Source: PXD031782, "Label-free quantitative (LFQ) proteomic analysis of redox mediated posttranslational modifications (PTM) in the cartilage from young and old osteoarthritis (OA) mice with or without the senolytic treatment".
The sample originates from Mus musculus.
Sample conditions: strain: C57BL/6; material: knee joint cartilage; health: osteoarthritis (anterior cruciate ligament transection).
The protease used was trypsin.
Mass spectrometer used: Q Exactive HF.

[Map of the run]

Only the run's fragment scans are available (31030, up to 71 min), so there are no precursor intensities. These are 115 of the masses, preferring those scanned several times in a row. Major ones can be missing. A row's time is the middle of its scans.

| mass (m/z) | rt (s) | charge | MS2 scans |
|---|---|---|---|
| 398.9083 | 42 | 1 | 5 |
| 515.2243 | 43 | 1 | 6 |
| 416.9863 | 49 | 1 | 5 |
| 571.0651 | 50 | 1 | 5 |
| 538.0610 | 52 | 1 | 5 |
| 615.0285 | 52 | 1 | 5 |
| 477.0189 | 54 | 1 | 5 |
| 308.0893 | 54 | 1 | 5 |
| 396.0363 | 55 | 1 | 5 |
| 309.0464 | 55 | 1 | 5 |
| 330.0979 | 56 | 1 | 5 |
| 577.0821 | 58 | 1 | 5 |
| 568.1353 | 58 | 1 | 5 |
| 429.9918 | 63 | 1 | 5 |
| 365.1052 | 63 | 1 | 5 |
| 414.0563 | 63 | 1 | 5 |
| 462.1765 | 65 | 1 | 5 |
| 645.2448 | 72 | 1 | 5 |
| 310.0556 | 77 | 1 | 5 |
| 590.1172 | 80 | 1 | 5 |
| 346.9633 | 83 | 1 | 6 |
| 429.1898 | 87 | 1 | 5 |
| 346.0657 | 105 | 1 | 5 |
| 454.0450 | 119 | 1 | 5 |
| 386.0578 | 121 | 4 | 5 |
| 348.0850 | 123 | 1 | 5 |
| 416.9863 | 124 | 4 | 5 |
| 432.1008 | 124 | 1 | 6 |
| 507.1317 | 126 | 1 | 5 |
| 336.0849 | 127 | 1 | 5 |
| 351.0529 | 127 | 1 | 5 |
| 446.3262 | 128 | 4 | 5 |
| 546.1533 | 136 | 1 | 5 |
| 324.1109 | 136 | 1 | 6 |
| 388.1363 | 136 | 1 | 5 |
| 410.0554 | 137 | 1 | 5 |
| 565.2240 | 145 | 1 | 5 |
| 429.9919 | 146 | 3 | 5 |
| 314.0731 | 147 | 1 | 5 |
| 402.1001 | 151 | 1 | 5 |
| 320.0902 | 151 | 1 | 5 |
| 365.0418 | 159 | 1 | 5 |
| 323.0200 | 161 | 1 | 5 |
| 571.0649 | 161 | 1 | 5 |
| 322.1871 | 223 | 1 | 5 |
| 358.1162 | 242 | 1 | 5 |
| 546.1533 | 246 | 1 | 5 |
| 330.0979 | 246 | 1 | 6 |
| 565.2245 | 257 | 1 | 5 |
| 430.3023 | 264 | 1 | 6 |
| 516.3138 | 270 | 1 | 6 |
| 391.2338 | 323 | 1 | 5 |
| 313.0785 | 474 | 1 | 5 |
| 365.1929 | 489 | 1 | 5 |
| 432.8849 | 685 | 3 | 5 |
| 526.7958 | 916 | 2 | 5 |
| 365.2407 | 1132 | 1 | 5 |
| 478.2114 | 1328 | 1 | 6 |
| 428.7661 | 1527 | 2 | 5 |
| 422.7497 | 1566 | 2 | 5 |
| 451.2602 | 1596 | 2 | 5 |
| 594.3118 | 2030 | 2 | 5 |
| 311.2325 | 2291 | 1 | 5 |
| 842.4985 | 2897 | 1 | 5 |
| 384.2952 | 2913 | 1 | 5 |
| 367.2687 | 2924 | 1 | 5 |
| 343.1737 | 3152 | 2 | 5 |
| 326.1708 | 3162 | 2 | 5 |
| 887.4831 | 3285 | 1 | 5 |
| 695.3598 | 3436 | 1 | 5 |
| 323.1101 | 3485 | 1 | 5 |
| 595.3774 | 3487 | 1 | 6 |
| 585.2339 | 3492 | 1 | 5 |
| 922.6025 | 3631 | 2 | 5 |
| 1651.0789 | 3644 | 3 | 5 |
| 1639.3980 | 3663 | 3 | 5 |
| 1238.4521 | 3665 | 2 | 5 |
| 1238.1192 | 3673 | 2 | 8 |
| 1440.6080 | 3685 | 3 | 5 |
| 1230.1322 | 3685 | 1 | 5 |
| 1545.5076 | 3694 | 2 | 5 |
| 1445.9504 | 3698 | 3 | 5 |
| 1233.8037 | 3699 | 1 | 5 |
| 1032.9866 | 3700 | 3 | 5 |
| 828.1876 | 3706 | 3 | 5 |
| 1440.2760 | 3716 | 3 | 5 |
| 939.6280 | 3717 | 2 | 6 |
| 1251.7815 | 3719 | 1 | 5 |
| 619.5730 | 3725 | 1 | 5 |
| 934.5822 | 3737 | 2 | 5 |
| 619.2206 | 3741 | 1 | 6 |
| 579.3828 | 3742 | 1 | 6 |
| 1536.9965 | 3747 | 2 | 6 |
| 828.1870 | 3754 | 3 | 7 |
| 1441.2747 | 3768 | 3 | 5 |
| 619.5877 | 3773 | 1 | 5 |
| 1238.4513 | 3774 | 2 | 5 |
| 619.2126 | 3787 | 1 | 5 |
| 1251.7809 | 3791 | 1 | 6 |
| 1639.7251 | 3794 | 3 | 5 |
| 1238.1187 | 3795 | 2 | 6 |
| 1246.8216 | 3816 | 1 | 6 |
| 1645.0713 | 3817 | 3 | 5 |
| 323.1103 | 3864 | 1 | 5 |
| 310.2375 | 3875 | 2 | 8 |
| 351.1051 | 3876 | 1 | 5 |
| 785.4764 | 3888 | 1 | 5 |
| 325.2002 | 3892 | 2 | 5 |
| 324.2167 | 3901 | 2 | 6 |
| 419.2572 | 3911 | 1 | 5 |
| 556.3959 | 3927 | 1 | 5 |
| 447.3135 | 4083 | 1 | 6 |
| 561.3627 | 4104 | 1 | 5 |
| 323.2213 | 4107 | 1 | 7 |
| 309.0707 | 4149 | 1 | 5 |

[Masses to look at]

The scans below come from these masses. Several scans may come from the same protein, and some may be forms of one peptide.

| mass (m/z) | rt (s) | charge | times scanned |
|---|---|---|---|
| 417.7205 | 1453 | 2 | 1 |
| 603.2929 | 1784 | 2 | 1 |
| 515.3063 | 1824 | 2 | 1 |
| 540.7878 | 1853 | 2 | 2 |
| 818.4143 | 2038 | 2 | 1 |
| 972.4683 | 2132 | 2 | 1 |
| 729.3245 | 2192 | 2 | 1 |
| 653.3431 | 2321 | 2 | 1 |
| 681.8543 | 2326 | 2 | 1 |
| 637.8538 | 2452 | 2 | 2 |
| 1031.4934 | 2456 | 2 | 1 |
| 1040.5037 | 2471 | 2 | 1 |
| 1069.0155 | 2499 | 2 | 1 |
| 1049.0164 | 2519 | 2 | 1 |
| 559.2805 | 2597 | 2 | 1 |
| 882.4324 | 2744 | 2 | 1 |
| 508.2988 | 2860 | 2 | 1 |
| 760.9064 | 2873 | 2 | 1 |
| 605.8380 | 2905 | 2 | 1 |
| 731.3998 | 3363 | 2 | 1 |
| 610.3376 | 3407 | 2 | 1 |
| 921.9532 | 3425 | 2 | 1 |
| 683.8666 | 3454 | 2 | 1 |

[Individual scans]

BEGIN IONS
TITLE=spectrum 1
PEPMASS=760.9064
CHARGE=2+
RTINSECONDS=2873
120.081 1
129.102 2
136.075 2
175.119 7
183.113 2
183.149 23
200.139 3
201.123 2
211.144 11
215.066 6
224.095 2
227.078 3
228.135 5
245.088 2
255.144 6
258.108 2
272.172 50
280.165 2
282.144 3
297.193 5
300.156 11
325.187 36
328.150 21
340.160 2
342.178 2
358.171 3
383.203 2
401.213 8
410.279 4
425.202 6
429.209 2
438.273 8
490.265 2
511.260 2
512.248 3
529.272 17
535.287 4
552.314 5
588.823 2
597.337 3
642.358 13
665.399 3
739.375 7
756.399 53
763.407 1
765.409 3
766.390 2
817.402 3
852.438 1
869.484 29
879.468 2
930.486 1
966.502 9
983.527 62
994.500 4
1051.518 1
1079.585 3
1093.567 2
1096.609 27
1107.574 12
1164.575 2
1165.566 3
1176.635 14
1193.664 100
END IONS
Peak identities: y1 +R (175.119), y2 +P (272.172), y3 +E (401.213), y4 +Q (529.272), y5 +I (642.358), y6 +N (756.399), y7 +I (869.484), y8 +N (983.527), y9 +L (1096.609), y10 +P (1193.664), y10²⁺ (597.337), b2 +(+42.01)-GD (215.066), b3 +L (328.150), b4 +P (425.202), b7 +LNI (765.409), y2-NH3 (255.144), y3-H2O (383.203), y4-H2O (511.260), y4-NH3 (512.248), y6-NH3 (739.375), y8-NH3 (966.502), y9-NH3 (1079.585), y10-NH3 (1176.635), y10-NH3²⁺ (588.823), a3 (300.156), internal LP-CO (183.149), internal LN-CO (200.139), internal LP (211.144), internal LN (228.135), internal QE (258.108), internal PLN (325.187), internal NIN (342.178), internal LPLN (438.273), internal PLNIN (552.314), internal PLNINI (665.399)
Ranked matches:
#1 (+42.01)-GDLPLNINIQEPR (99%)

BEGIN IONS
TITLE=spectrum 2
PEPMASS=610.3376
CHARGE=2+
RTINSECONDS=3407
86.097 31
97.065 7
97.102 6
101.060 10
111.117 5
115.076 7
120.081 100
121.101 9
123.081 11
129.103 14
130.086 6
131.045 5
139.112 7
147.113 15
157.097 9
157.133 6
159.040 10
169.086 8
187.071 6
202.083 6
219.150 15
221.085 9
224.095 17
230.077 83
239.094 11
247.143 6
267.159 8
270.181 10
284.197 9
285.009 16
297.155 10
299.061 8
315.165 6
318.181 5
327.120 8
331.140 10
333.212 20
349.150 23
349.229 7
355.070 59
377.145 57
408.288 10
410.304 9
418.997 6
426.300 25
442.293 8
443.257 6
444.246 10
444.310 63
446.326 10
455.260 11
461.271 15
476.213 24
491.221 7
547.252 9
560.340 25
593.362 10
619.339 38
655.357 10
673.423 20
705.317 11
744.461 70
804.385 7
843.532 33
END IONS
Peak identities: y1 +K (147.113), y3 +SV (333.212), y4 +Q (461.271), y5 +V (560.340), y6 +I (673.423), y7 +A (744.461), y8 +V (843.532), b1 +(+43.01)-D (159.040), b2 +A (230.077), b3 +F (377.145), b4 +V (476.213), b5 +A (547.252), y1-H2O (129.103), y1-NH3 (130.086), y4-H2O (443.257), y4-NH3 (444.246), a1 (131.045), a2 (202.083), a3 (349.150), internal FV-CO (219.150), internal FV (247.143), internal VAI (284.197), internal VQS-H2O (297.155), internal VQS (315.165), internal AFV (318.181), imm L/I (86.097), imm F (120.081)
Ranked matches:
#1 (+43.01)-DAFVAIVQSVK (90%)

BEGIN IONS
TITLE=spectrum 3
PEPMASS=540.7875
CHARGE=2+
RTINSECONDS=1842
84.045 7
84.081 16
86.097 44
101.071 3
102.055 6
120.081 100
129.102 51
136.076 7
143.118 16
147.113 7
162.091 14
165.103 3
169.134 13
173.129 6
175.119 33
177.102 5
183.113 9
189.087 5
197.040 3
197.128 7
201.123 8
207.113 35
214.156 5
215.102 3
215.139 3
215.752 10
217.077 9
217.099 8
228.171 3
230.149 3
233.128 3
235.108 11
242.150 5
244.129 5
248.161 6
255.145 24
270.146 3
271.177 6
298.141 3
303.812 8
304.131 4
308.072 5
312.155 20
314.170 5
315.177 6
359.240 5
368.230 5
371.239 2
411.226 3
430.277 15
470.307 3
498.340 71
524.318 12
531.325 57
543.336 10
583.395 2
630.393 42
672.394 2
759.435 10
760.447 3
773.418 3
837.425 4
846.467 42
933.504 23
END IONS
Peak identities: y1 +R (175.119), y3 +AL (359.240), y4 +A (430.277), y5 +T (531.325), y6 +V (630.393), y7 +E (759.435), y8 +S (846.467), y9 +S (933.504), b2 +FS (235.108), y2-NH3 (271.177), b2-H2O (217.099), b3-H2O (304.131), a2 (207.113), internal VT-CO (173.129), internal VT-H2O (183.113), internal VT (201.123), internal TAA (244.129), imm E-H2O (84.045), imm L/I (86.097), imm E (102.055), imm F (120.081)
Ranked matches:
#1 FSSEVTAALR (99%)

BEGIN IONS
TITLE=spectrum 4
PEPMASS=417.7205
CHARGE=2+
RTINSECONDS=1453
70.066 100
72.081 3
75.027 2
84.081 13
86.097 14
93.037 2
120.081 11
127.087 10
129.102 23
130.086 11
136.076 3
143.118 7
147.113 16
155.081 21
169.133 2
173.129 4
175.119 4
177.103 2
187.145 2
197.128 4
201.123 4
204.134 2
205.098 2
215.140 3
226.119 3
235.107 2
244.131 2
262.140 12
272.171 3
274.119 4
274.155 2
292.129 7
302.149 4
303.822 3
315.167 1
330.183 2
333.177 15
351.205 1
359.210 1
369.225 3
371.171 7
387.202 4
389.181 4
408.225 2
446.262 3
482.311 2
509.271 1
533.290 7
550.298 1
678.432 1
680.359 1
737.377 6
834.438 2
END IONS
Peak identities: y1 +K (147.113), y2 +D (262.140), y3 +A (333.177), y4 +I (446.262), y5 +S (533.290), y6 +F (680.359), y7 +G (737.377), b2 +PG (155.081), b3 +F (302.149), b4 +S (389.181), y1-H2O (129.102), y1-NH3 (130.086), y2-H2O (244.131), y3-H2O (315.167), b4-H2O (371.171), a2 (127.087), a3 (274.155), precursor (834.438), internal SI-CO (173.129), internal GF-CO (177.103), internal SI (201.123), internal GF (205.098), internal FS (235.107), internal GFS-H2O (274.119), internal GFS (292.129), imm P (70.066), imm K-NH3 (84.081), imm L/I (86.097), imm F (120.081)
Ranked matches:
#1 PGFSIADK (90%)
#2 QM(+15.99)ILEGK (5%)

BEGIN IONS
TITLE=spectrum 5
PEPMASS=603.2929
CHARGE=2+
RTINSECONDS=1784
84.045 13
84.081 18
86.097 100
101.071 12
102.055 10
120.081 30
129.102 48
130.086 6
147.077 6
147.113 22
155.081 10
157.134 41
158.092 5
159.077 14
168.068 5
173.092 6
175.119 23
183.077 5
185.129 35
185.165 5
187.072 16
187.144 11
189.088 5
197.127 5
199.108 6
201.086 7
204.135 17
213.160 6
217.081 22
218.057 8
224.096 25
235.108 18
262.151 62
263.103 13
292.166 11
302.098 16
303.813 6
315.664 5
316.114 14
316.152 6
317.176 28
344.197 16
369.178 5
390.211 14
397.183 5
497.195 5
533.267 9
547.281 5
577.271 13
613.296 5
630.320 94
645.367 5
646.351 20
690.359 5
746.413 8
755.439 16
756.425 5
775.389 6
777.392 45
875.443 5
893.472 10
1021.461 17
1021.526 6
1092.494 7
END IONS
Peak identities: y1 +R (175.119), y2 +S (262.151), y5 +GVD (533.267), y6 +P (630.320), y6²⁺ (315.664), y7 +F (777.392), y9 +ED (1021.461), y10 +A (1092.494), b2 +IA (185.129), y1-NH3 (158.092), y6-NH3 (613.296), a2 (157.134), internal PG (155.081), internal AE-CO (173.092), internal AE-H2O (183.077), internal AE (201.086), internal DF-CO (235.108), internal DF (263.103), internal AED (316.114), internal PGVD (369.178), imm E-H2O (84.045), imm L/I (86.097), imm E (102.055), imm F (120.081)
Ranked matches:
#1 IAEDFPGVDSR (99%)

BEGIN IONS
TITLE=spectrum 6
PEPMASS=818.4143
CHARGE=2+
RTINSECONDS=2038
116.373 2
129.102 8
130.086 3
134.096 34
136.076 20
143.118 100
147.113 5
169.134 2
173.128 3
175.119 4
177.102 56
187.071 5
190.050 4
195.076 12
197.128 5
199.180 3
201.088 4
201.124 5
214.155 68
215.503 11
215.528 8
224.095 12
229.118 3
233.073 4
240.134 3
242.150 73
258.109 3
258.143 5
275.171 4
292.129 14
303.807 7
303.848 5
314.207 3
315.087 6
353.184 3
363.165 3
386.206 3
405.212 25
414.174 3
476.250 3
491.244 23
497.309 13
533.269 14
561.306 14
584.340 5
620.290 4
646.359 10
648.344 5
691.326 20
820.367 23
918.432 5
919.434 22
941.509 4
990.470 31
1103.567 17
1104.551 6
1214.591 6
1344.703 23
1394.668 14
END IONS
Peak identities: y1 +K (147.113), y2 +Q (275.171), y4 +SE (491.244), y5 +E (620.290), y6 +A (691.326), y7 +E (820.367), y8 +V (919.434), y9 +A (990.470), y10 +L (1103.567), y12 +YQ (1394.668), b2 +(+57.02)-IA (242.150), b3 +Y (405.212), b4 +Q (533.269), b5 +L (646.359), y1-H2O (129.102), y1-NH3 (130.086), y2-NH3 (258.143), y3-H2O (386.206), b11-H2O (1214.591), a1 (143.118), a2 (214.155), internal EA (201.088), internal VE-CO (201.124), internal VE (229.118), internal EQ (258.109), internal YQ (292.129), internal AYQ (363.165), internal AYQL (476.250), imm Y (136.076)
Ranked matches:
#1 (+57.02)-IAYQLAVEAESEQK (70%)

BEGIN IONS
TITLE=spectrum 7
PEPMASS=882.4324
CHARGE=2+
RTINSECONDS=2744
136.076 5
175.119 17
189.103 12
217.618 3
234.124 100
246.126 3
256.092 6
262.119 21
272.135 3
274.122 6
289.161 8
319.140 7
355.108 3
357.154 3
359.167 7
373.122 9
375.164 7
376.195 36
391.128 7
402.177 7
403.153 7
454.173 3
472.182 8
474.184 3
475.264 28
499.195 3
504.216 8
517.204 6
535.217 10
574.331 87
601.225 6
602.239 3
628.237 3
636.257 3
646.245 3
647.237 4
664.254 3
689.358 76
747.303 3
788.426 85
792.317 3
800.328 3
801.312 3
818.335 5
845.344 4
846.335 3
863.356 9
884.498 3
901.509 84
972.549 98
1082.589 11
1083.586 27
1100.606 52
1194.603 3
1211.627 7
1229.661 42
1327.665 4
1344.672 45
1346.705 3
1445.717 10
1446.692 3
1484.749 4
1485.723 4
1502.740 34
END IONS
Peak identities: y1 +R (175.119), y2 +N (289.161), y3 +S (376.195), y4 +V (475.264), y5 +V (574.331), y6 +D (689.358), y7 +V (788.426), y8 +I (901.509), y9 +A (972.549), y10 +Q (1100.606), y11 +E (1229.661), y12 +D (1344.672), y13 +T (1445.717), y14 +G (1502.740), b2 +(+57.02)-GF (262.119), b3 +G (319.140), b5 +TD (535.217), b6 +E (664.254), b7 +Q (792.317), b8 +A (863.356), y2-NH3 (272.135), y3-NH3 (359.167), y10-H2O (1082.589), y10-NH3 (1083.586), y11-H2O (1211.627), y12-NH3 (1327.665), y14-H2O (1484.749), y14-NH3 (1485.723), b4-H2O (402.177), b5-H2O (517.204), b6-H2O (646.245), b8-H2O (845.344), b8-NH3 (846.335), a2 (234.124), internal TDEQ (474.184)
Ranked matches:
#1 (+57.02)-GFGTDEQAIVDVVSNR (40%)

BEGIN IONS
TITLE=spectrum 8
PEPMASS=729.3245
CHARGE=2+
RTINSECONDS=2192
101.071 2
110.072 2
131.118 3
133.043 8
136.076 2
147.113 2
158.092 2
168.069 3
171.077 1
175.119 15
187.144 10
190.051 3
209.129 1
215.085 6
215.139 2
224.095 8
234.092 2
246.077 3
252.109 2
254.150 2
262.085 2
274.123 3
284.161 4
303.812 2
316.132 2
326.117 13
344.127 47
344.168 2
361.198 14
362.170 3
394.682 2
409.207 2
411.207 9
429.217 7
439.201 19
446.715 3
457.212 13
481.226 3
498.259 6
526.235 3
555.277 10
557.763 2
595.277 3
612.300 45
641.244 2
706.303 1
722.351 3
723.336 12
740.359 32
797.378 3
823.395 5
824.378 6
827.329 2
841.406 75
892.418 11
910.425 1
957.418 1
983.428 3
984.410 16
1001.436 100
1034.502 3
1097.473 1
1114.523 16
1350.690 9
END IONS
Peak identities: y1 +R (175.119), y2 +W (361.198), y3 +H (498.259), y4 +G (555.277), y5 +G (612.300), y6 +Q (740.359), y7 +T (841.406), y8 +C(+57.02) (1001.436), y9 +L (1114.523), y9²⁺ (557.763), b3 +C(+39.99)VT (344.127), b4 +L (457.212), y1-NH3 (158.092), y2-NH3 (344.168), y3-NH3 (481.226), y5-NH3 (595.277), y6-NH3 (723.336), y6-NH3²⁺ (362.170), y7-H2O (823.395), y7-NH3 (824.378), y8-H2O (983.428), y8-NH3 (984.410), b3-H2O (326.117), b4-H2O (439.201), a2 (215.085), a3 (316.132), a4 (429.217), internal TL-CO (187.144), internal TL (215.139), internal C(+57.02)T-CO (234.092), internal GGH (252.109), internal C(+57.02)T (262.085), internal LC(+57.02) (274.123), imm Q (101.071), imm H (110.072), imm C(cam) (133.043)
Ranked matches:
#1 C(+39.99)VTLC(+57.02)TQGGHWR (70%)

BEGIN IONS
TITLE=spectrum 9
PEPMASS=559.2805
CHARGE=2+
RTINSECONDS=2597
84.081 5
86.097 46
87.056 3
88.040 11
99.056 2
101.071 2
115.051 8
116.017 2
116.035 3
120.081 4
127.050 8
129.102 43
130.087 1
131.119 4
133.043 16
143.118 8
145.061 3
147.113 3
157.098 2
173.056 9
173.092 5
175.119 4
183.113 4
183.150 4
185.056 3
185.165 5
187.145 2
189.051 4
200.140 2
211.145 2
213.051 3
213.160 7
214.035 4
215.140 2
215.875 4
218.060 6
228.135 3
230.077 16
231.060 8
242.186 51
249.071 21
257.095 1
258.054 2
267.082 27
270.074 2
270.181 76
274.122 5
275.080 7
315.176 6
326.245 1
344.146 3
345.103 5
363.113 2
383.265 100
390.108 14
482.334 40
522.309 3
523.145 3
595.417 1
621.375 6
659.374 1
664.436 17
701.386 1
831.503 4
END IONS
Peak identities: y2 +DD (249.071), y4 +GG (363.113), y5 +C(+57.02) (523.145), b1 +(+57.02)-V (157.098), b2 +L (270.181), b3 +L (383.265), b4 +V (482.334), b5 +L (595.417), y1-H2O (116.035), y2-H2O (231.060), y4-H2O (345.103), a1 (129.102), a2 (242.186), internal GG-CO (87.056), internal GG (115.051), internal GD-CO (145.061), internal GD (173.056), internal LV-CO (185.165), internal LV (213.160), internal C(+57.02)G (218.060), internal GGD (230.077), internal LC(+57.02) (274.122), internal C(+57.02)GG (275.080), internal LLV (326.245), internal C(+57.02)GGD (390.108), imm L/I (86.097), imm D (88.040), imm C(cam) (133.043)
Ranked matches:
#1 (+57.02)-VLLVLC(+57.02)GGDD (90%)

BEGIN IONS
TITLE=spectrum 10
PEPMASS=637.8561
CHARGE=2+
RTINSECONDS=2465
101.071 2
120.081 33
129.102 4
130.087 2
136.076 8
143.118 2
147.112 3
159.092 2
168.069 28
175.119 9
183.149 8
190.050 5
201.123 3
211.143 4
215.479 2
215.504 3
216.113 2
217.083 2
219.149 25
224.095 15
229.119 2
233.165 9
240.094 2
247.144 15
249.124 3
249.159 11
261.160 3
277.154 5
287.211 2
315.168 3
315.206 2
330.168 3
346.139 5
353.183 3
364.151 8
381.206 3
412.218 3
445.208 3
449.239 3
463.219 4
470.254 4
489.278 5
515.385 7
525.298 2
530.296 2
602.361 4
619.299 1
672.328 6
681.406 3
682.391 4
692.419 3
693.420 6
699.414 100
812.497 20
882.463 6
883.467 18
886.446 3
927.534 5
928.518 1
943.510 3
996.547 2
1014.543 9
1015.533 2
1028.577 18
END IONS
Peak identities: y1 +R (175.119), y4 +SNI (489.278), y5 +I (602.361), y6 +P (699.414), y7 +I (812.497), y8 +D (927.534), y9 +T (1028.577), b2 +VF (247.144), b4 +TD (463.219), y6-H2O (681.406), y6-NH3 (682.391), b4-H2O (445.208), a2 (219.149), internal IP-CO (183.149), internal IS (201.123), internal IP (211.143), internal TD (217.083), internal DI (229.119), internal FT (249.124), internal ISN (315.168), internal TDI (330.168), internal FTD-H2O (346.139), internal FTD (364.151), internal PISN (412.218), imm F (120.081)
Ranked matches:
#1 VFTDIPISNIR (99%)

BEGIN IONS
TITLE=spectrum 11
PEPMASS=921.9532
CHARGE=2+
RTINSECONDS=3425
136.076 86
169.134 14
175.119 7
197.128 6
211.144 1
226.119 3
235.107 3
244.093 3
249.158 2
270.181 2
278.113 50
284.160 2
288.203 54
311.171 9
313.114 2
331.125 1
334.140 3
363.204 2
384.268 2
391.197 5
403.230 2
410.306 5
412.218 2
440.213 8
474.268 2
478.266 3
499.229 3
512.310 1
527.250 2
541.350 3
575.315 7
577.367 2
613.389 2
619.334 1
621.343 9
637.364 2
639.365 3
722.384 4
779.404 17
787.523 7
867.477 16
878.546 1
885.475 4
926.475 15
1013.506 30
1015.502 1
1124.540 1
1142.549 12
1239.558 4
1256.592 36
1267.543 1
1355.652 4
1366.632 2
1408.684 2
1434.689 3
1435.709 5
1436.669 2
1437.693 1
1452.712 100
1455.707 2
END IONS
Peak identities: y1 +R (175.119), y2 +L (288.203), y3 +D (403.230), y4 +A (474.268), y5 +T (575.315), y6 +F (722.384), y7 +G (779.404), y8 +F (926.475), y9 +S (1013.506), y10 +E (1142.549), y11 +N (1256.592), y12 +V (1355.652), y13 +P (1452.712), b2 +(+43.01)-AY (278.113), b3 +L (391.197), y10-H2O (1124.540), y11-NH3 (1239.558), y13-H2O (1434.689), a3 (363.204), internal PV-CO (169.134), internal PV (197.128), internal LP (211.144), internal SF (235.107), internal NE (244.093), internal PVN (311.171), internal NES-H2O (313.114), internal NES (331.125), internal PVNE (440.213), internal PVNES (527.250), imm Y (136.076)
Ranked matches:
#1 (+43.01)-AYLPVNESFGFTADLR (85%)

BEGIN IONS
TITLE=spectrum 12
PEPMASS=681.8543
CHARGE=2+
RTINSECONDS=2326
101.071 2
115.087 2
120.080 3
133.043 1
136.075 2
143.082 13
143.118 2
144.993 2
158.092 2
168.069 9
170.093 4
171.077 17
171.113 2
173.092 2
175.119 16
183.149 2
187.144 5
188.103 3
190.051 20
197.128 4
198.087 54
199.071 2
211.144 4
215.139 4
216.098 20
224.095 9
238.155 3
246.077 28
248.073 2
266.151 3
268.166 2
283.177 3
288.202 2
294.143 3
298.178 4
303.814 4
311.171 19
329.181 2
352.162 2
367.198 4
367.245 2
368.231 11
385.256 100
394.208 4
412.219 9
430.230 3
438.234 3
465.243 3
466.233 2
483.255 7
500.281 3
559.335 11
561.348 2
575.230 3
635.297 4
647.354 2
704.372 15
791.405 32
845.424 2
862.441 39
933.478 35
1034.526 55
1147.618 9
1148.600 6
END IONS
Peak identities: y1 +R (175.119), y2 +L (288.202), y3 +P (385.256), y4 +D (500.281), y5 +F (647.354), y6 +G (704.372), y7 +S (791.405), y8 +A (862.441), y9 +A (933.478), y10 +T (1034.526), y11 +I (1147.618), b2 +(+57.02)-GT (216.098), b3 +I (329.181), b4 +T (430.230), y1-NH3 (158.092), y3-H2O (367.245), y3-NH3 (368.231), b2-H2O (198.087), b3-H2O (311.171), b4-H2O (412.219), b5-H2O (483.255), a2 (188.103), internal AA-CO (115.087), internal AA (143.082), internal TA (173.092), internal PL-CO (183.149), internal TI-CO (187.144), internal TI-H2O (197.128), internal PL (211.144), internal TI (215.139), imm F (120.080)
Ranked matches:
#1 (+57.02)-GTITAASGFDPLR (70%)

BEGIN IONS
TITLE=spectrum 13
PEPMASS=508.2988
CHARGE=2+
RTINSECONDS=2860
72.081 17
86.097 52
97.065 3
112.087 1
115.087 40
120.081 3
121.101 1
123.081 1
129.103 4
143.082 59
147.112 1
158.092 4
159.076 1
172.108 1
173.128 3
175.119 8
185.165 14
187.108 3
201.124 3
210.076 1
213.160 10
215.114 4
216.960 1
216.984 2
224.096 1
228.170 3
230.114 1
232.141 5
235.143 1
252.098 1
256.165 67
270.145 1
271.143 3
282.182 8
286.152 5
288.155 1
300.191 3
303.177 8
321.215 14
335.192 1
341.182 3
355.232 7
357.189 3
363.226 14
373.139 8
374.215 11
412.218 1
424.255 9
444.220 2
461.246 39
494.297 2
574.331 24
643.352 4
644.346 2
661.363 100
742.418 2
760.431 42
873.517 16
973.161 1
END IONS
Peak identities: y1 +R (175.119), y2 +G (232.141), y3 +A (303.177), y4 +A (374.215), y5 +S (461.246), y6 +L (574.331), y7 +S (661.363), y8 +V (760.431), y9 +L (873.517), b1 +(+43.01)-V (143.082), b2 +L (256.165), b3 +V (355.232), y1-NH3 (158.092), y2-NH3 (215.114), y3-NH3 (286.152), y4-NH3 (357.189), y5-NH3 (444.220), y7-H2O (643.352), y8-H2O (742.418), b4-H2O (424.255), a1 (115.087), a2 (228.170), internal SA (159.076), internal SL-CO (173.128), internal LV-CO (185.165), internal VS (187.108), internal SL (201.124), internal LV (213.160), internal SAA (230.114), internal SLS-H2O (270.145), internal LVS-H2O (282.182), internal SLS (288.155), internal LVS (300.191), imm V (72.081), imm L/I (86.097), imm R-NH3 (112.087)
Ranked matches:
#1 (+43.01)-VLVSLSAAGR (90%)

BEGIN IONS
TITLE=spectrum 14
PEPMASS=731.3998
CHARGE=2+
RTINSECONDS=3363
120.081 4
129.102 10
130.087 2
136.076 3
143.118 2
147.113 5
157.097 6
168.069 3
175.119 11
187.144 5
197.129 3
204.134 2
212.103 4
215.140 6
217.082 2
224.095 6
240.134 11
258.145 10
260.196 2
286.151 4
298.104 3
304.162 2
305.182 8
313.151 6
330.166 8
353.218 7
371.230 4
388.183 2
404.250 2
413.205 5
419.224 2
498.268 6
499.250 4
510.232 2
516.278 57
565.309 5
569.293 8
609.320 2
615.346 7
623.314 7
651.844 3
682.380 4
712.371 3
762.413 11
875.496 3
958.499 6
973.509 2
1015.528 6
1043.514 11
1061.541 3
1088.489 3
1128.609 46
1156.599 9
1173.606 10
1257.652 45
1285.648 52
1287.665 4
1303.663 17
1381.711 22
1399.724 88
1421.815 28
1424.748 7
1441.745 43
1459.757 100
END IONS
Peak identities: y1 +K (147.113), y2 +G (204.134), y3 +T (305.182), y4 +N (419.224), y5 +P (516.278), y6 +V (615.346), y7 +F (762.413), y8 +I (875.496), b1 +(+43.01)-L (157.097), b2 +T (258.145), b3 +L (371.230), y1-NH3 (130.087), y5-H2O (498.268), y5-NH3 (499.250), b2-H2O (240.134), b3-H2O (353.218), b5-H2O (569.293), b6-H2O (682.380), a1 (129.102), internal PNT (313.151), internal TLD (330.166), imm F (120.081)
Ranked matches:
#1 (+43.01)-LTLDTIFVPNTGK (90%)

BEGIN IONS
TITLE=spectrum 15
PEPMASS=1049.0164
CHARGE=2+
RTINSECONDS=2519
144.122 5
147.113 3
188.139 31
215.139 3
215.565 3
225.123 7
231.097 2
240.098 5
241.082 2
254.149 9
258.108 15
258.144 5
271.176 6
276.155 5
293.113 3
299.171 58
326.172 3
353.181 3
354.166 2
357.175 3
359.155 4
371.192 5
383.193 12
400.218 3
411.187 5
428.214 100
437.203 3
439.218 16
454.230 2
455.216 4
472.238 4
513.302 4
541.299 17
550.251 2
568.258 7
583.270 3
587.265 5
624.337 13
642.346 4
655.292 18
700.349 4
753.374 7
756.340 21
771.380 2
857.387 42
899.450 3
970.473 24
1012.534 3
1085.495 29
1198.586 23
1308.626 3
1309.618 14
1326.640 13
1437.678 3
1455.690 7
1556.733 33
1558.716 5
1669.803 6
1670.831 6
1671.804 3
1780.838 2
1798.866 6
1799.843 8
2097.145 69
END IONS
Peak identities: y1 +K (147.113), y2 +E (276.155), y3 +Y (439.218), y4 +E (568.258), y5 +S (655.292), y6 +T (756.340), y7 +T (857.387), y8 +I (970.473), y9 +D (1085.495), y10 +L (1198.586), y11 +Q (1326.640), y12 +E (1455.690), y13 +T (1556.733), y14 +I (1669.803), y15 +E (1798.866), b2 +(+57.02)-IQ (299.171), b3 +E (428.214), b4 +I (541.299), b5 +T (642.346), b6 +E (771.380), b7 +Q (899.450), b8 +L (1012.534), y2-H2O (258.144), y4-H2O (550.251), y11-H2O (1308.626), y11-NH3 (1309.618), y12-H2O (1437.678), y15-H2O (1780.838), b3-NH3 (411.187), b5-H2O (624.337), b6-H2O (753.374), a2 (271.176), a3 (400.218), a4 (513.302), internal IT (215.139), internal TE (231.097), internal QE-H2O (240.098), internal QE (258.108), internal EY (293.113), internal QEI-H2O (353.181), internal QLD (357.175), internal TEQ (359.155), internal QEI (371.192), internal QEIT (472.238)
Ranked matches:
#1 (+57.02)-IQEITEQLDITTSEYEK (65%)

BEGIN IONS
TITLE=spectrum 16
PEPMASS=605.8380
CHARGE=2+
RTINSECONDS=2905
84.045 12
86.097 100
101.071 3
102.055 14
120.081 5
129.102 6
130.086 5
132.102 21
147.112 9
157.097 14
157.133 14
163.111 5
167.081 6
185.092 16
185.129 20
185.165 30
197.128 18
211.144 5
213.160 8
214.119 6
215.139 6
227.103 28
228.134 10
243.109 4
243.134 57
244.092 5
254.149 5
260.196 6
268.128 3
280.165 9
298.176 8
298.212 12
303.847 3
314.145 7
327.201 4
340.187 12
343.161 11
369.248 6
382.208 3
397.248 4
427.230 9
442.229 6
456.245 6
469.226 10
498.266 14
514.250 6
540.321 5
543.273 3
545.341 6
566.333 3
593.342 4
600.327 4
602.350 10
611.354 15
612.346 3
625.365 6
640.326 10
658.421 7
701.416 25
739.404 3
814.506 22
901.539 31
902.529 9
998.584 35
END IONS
Peak identities: y1 +L (132.102), y5 (600.327), b2 +AL (185.129), b3 +I (298.212), b4 +A (369.248), b7 +GGG (540.321), b8 +A (611.354), y2-H2O (243.134), b8-H2O (593.342), a2 (157.133), internal AGGG (243.109), internal PEI (340.187), imm E-H2O (84.045), imm L/I (86.097), imm E (102.055)
Ranked matches:
#1 ALIAGGGAPEIEL (99%)

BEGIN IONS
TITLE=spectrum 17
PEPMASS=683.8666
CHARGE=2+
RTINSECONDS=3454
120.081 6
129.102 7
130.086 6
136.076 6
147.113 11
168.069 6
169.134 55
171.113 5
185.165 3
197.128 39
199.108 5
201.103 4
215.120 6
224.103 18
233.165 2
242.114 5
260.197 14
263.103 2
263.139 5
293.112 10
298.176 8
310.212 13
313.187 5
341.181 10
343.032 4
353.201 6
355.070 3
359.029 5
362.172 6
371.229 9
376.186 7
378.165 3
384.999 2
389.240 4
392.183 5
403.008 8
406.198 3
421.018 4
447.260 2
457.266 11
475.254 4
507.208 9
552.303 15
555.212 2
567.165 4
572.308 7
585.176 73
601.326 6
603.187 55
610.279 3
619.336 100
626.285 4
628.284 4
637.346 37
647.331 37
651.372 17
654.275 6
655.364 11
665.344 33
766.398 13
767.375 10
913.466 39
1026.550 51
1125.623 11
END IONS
Peak identities: y1 +K (147.113), y2 +I (260.197), y3 +E (389.240), y4 +Y (552.303), y5 +V (651.372), y6 +D (766.398), y7 +F (913.466), y8 +L (1026.550), y9 +V (1125.623), b2 +(+43.01)-TP (242.114), b3 +V (341.181), y1-H2O (129.102), y1-NH3 (130.086), y3-H2O (371.229), b2-H2O (224.103), a3 (313.187), internal PVL (310.212), internal FDV (362.172), internal LFD (376.186), internal DVY (378.165), internal VYE (392.183), internal YEI (406.198), internal VLFD (475.254), internal DVYE (507.208), internal PVLFD (572.308), imm F (120.081), imm Y (136.076)
Ranked matches:
#1 (+43.01)-TPVLFDVYEIK (90%)

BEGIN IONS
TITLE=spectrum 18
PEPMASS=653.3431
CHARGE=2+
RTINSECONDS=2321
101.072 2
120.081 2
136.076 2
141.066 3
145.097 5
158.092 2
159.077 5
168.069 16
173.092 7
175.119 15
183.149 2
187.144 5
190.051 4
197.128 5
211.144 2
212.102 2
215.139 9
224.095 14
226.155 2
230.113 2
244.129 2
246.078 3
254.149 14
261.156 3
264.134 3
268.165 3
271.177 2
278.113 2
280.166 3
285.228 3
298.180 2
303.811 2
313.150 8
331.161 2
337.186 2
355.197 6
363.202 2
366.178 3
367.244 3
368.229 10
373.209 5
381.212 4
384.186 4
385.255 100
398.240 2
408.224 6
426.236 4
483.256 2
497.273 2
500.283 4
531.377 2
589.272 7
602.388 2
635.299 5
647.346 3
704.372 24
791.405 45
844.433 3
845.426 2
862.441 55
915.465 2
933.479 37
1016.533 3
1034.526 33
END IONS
Peak identities: y1 +R (175.119), y3 +PL (385.255), y4 +D (500.283), y5 +F (647.346), y6 +G (704.372), y7 +S (791.405), y8 +A (862.441), y9 +A (933.479), y10 +T (1034.526), b2 +GT (159.077), b4 +IT (373.209), y1-NH3 (158.092), y2-NH3 (271.177), y3-H2O (367.244), y3-NH3 (368.229), y4-NH3 (483.256), y8-H2O (844.433), y9-H2O (915.465), b2-H2O (141.066), b3-H2O (254.149), b4-H2O (355.197), b5-H2O (426.236), b6-H2O (497.273), internal TA-CO (145.097), internal TA (173.092), internal PL-CO (183.149), internal TI-CO (187.144), internal TI-H2O (197.128), internal PL (211.144), internal AAS-H2O (212.102), internal TI (215.139), internal AAS (230.113), internal TAA (244.129), internal TAAS (331.161), imm F (120.081)
Ranked matches:
#1 GTITAASGFDPLR (99%)

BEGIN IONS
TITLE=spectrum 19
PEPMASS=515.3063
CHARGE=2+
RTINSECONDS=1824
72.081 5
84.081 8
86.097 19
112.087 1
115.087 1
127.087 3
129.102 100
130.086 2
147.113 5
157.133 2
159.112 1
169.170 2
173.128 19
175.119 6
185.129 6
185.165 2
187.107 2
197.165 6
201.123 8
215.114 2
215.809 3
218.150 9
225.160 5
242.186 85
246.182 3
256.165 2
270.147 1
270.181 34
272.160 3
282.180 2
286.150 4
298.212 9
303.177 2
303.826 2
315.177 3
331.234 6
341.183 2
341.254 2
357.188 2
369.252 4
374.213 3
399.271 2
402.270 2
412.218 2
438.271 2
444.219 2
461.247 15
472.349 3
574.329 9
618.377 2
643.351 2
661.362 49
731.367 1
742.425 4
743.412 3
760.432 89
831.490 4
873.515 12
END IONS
Relative to scan 13, this peptide measures about 14.01 Da heavier. Shared peaks include that scan's y1, y3, y4, y5, y6, y7, y8 and y9. Shifted by that mass: scan 13's b2 to 270.181, b3 to 369.252.
Peak identities: y1 +R (175.119), y3 +AG (303.177), y4 +A (374.213), y5 +S (461.247), y6 +L (574.329), y7 +S (661.362), y8 +V (760.432), y9 +L (873.515), b2 +(+57.02)-VL (270.181), b3 +V (369.252), y2-NH3 (215.114), y3-NH3 (286.150), y4-NH3 (357.188), y5-NH3 (444.219), y7-H2O (643.351), y8-H2O (742.425), y8-NH3 (743.412), b4-H2O (438.271), a1 (129.102), a2 (242.186), a3 (341.254), internal VS-CO (159.112), internal SL-CO (173.128), internal VS (187.107), internal SL (201.123), internal LSA (272.160), imm V (72.081), imm L/I (86.097), imm R-NH3 (112.087)
Ranked matches:
#1 (+57.02)-VLVSLSAAGR (85%)

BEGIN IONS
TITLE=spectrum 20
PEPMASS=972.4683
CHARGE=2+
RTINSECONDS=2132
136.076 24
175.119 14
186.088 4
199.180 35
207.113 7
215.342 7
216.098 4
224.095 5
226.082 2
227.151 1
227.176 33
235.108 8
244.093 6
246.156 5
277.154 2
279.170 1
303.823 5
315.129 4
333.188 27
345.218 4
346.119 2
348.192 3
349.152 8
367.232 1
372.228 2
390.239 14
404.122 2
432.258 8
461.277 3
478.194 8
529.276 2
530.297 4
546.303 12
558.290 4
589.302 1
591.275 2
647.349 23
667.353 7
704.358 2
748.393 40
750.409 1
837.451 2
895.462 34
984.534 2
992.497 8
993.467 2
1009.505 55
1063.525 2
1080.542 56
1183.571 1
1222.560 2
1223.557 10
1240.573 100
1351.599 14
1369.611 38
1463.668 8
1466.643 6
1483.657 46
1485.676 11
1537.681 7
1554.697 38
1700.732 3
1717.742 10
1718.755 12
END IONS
Peak identities: y1 +R (175.119), y2 +A (246.156), y3 +S (333.188), y4 +V (432.258), y5 +N (546.303), y6 +T (647.349), y7 +T (748.393), y8 +F (895.462), y9 +N (1009.505), y10 +A (1080.542), y11 +C(+57.02) (1240.573), y12 +E (1369.611), y13 +N (1483.657), y14 +A (1554.697), y15 +Y (1717.742), b2 +LI (227.176), b3 +Y (390.239), b4 +A (461.277), b6 +NE (704.358), y5-NH3 (529.276), y10-NH3 (1063.525), y11-H2O (1222.560), y11-NH3 (1223.557), y12-H2O (1351.599), y13-NH3 (1466.643), y14-NH3 (1537.681), y15-NH3 (1700.732), b3-H2O (372.228), b5-NH3 (558.290), a2 (199.180), internal AN (186.088), internal YA-CO (207.113), internal TN (216.098), internal NE-H2O (226.082), internal YA (235.108), internal NE (244.093), internal IY (277.154), internal ANE (315.129), internal C(+57.02)AN (346.119), internal IYA (348.192), internal YAN (349.152), internal NEC(+57.02) (404.122), internal YANE (478.194), imm Y (136.076), y15 iso1 (1718.755)
Ranked matches:
#1 LIYANEC(+57.02)ANFTTNVSAR (99%)

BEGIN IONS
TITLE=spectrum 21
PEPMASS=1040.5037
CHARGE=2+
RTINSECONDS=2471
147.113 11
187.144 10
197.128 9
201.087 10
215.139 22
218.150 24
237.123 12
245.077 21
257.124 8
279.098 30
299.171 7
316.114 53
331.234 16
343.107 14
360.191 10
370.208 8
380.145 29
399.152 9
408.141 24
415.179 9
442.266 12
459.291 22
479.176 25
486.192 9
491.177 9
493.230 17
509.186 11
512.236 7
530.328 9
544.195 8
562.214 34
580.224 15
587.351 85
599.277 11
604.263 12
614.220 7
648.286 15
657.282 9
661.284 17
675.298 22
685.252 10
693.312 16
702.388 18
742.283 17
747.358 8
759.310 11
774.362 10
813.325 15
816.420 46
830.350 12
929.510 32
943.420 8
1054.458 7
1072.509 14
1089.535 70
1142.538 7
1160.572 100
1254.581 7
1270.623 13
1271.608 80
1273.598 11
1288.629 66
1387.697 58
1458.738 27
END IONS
Peak identities: y1 +K (147.113), y2 +A (218.150), y3 +I (331.234), y4 +Q (459.291), y5 +A (530.328), y6 +G (587.351), y8 +ND (816.420), y9 +L (929.510), y10 +C(+57.02) (1089.535), y11 +A (1160.572), y12 +Q (1288.629), y13 +V (1387.697), y14 +A (1458.738), b2 +LT (215.139), b4 +YD (493.230), b6 +EA (693.312), y4-NH3 (442.266), y10-NH3 (1072.509), y12-H2O (1270.623), y12-NH3 (1271.608), b2-H2O (197.128), b3-H2O (360.191), b5-H2O (604.263), b6-H2O (675.298), b7-H2O (774.362), a2 (187.144), internal EA (201.087), internal DE (245.077), internal GAQ (257.124), internal YD (279.098), internal AVQ (299.171), internal DEA (316.114), internal AVQA (370.208), internal TYD (380.145), internal YDE (408.141), internal YDEA (479.176), internal TYDE (509.186)
Ranked matches:
#1 LTYDEAVQAC(+57.02)LNDGAQIAK (99%)

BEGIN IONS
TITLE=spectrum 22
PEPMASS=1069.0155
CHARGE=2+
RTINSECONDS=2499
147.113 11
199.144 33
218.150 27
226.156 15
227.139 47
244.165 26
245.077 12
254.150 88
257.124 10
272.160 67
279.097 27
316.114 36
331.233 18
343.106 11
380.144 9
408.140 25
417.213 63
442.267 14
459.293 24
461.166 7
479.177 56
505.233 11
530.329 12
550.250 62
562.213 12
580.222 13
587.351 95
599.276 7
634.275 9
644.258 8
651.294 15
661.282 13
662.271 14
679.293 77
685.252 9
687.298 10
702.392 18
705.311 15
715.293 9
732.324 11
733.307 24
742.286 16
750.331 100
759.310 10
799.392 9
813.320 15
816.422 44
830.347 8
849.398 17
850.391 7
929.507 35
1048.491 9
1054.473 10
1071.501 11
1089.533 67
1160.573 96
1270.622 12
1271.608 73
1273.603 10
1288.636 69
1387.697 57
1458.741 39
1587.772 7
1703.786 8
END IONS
Against scan 21, this peptide measures about 57.02 Da heavier. Recurring here: that scan's y6, y8, y9, y10, y11, y12, y13 and y14. Shifted by that mass: scan 21's b2 to 272.160, b4 to 550.250, b6 to 750.331.
Peak identities: y1 +K (147.113), y2 +A (218.150), y3 +I (331.233), y4 +Q (459.293), y5 +A (530.329), y6 +G (587.351), y8 +ND (816.422), y9 +L (929.507), y10 +C(+57.02) (1089.533), y11 +A (1160.573), y12 +Q (1288.636), y13 +V (1387.697), y14 +A (1458.741), y15 +E (1587.772), b2 +(+57.02)-LT (272.160), b4 +YD (550.250), b5 +E (679.293), b6 +A (750.331), b7 +V (849.398), b9 +QA (1048.491), y4-NH3 (442.267), y8-NH3 (799.392), y12-H2O (1270.622), y12-NH3 (1271.608), b2-H2O (254.150), b3-H2O (417.213), b5-H2O (661.282), b6-H2O (732.324), a2 (244.165), a5 (651.294), internal DE (245.077), internal GAQ (257.124), internal YD (279.097), internal DEA (316.114), internal TYD (380.144), internal YDE (408.140), internal YDEA (479.177)
Ranked matches:
#1 (+57.02)-LTYDEAVQAC(+57.02)LNDGAQIAK (60%)

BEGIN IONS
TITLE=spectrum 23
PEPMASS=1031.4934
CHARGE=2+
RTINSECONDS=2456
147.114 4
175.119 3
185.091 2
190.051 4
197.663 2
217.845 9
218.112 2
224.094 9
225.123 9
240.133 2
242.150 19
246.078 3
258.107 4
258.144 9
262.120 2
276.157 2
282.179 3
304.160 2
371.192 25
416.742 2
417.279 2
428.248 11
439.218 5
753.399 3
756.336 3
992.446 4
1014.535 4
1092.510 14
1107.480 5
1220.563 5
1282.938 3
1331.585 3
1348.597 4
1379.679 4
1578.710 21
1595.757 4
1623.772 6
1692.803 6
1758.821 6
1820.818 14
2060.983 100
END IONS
Peak identities: y1 +K (147.114), y2 +E (276.157), y3 +Y (439.218), y6 +TSE (756.336), y9 +D(+21.98)IT (1107.480), y10 +L (1220.563), y13 +TEQ (1578.710), y15 +EI (1820.818), b2 +IQ (242.150), b3 +E (371.192), b9 (1092.510), b14 (1623.772), y2-H2O (258.144), y11-NH3 (1331.585), b2-NH3 (225.123), internal QE (258.107)
Ranked matches:
#1 IQEITEQLDITTSEYEK with a sodium ion in place of a proton (+21.982 Da) (unlocalised) (90%)

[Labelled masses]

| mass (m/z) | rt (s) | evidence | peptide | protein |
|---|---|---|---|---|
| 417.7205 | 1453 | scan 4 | PGFSIADK | Rpl11 |
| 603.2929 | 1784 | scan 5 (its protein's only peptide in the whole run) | IAEDFPGVDSR | Mmp3 (rests on one peptide) |
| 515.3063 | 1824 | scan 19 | (+57.02)-VLVSLSAAGR | Anxa4 |
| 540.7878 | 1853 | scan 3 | FSSEVTAALR | Eef2 |
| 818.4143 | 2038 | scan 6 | (+57.02)-IAYQLAVEAESEQK (uncertain) | Copb2, if the peptide is right |
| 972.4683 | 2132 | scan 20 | LIYANEC(+57.02)ANFTTNVSAR | Ank1 |
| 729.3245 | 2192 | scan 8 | C(+39.99)VTLC(+57.02)TQGGHWR (uncertain) | Prg2, if the peptide is right |
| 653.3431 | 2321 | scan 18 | GTITAASGFDPLR | Anxa11 |
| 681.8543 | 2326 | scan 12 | (+57.02)-GTITAASGFDPLR (uncertain) | Anxa11, if the peptide is right |
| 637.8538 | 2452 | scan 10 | VFTDIPISNIR | Dlat |
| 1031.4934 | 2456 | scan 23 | IQEITEQLDITTSEYEK + a sodium ion in place of a proton (+21.982 Da) (site open) | Hspd1 |
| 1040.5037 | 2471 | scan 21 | LTYDEAVQAC(+57.02)LNDGAQIAK | Hapln1 |
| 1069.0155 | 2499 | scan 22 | (+57.02)-LTYDEAVQAC(+57.02)LNDGAQIAK (uncertain) | Hapln1, if the peptide is right |
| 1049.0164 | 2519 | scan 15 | (+57.02)-IQEITEQLDITTSEYEK (uncertain) | Hspd1, if the peptide is right |
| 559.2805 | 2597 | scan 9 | (+57.02)-VLLVLC(+57.02)GGDD | Anxa4 |
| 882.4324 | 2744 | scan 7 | (+57.02)-GFGTDEQAIVDVVSNR (only a guess) | Anxa7, if the peptide is right |
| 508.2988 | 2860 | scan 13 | (+43.01)-VLVSLSAAGR | Anxa4 |
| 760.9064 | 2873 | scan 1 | (+42.01)-GDLPLNINIQEPR | Sfxn3 |
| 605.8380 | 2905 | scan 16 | ALIAGGGAPEIEL | Cct4 |
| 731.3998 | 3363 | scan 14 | (+43.01)-LTLDTIFVPNTGK | Vdac3 |
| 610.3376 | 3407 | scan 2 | (+43.01)-DAFVAIVQSVK | Anxa6 |
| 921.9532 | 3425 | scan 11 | (+43.01)-AYLPVNESFGFTADLR | Eef2 |
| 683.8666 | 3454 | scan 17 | (+43.01)-TPVLFDVYEIK | Anxa11 |

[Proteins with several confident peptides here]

- Scans 3 and 11: 2 peptides of Elongation factor 2 (Eef2, P58252). These scans cover residues 111-120 and 786-801 of its 858 residues.
- Scans 9, 13 and 19: 2 peptides of Annexin A4 (Anxa4, P97429). These scans cover residues 151-160 and 310-319 of its 319 residues.
- Scans 17 and 18: 2 peptides of Annexin A11 (Anxa11, P97384). These scans cover residues 190-202 and 270-280 of its 503 residues. Scan 12 may belong here too.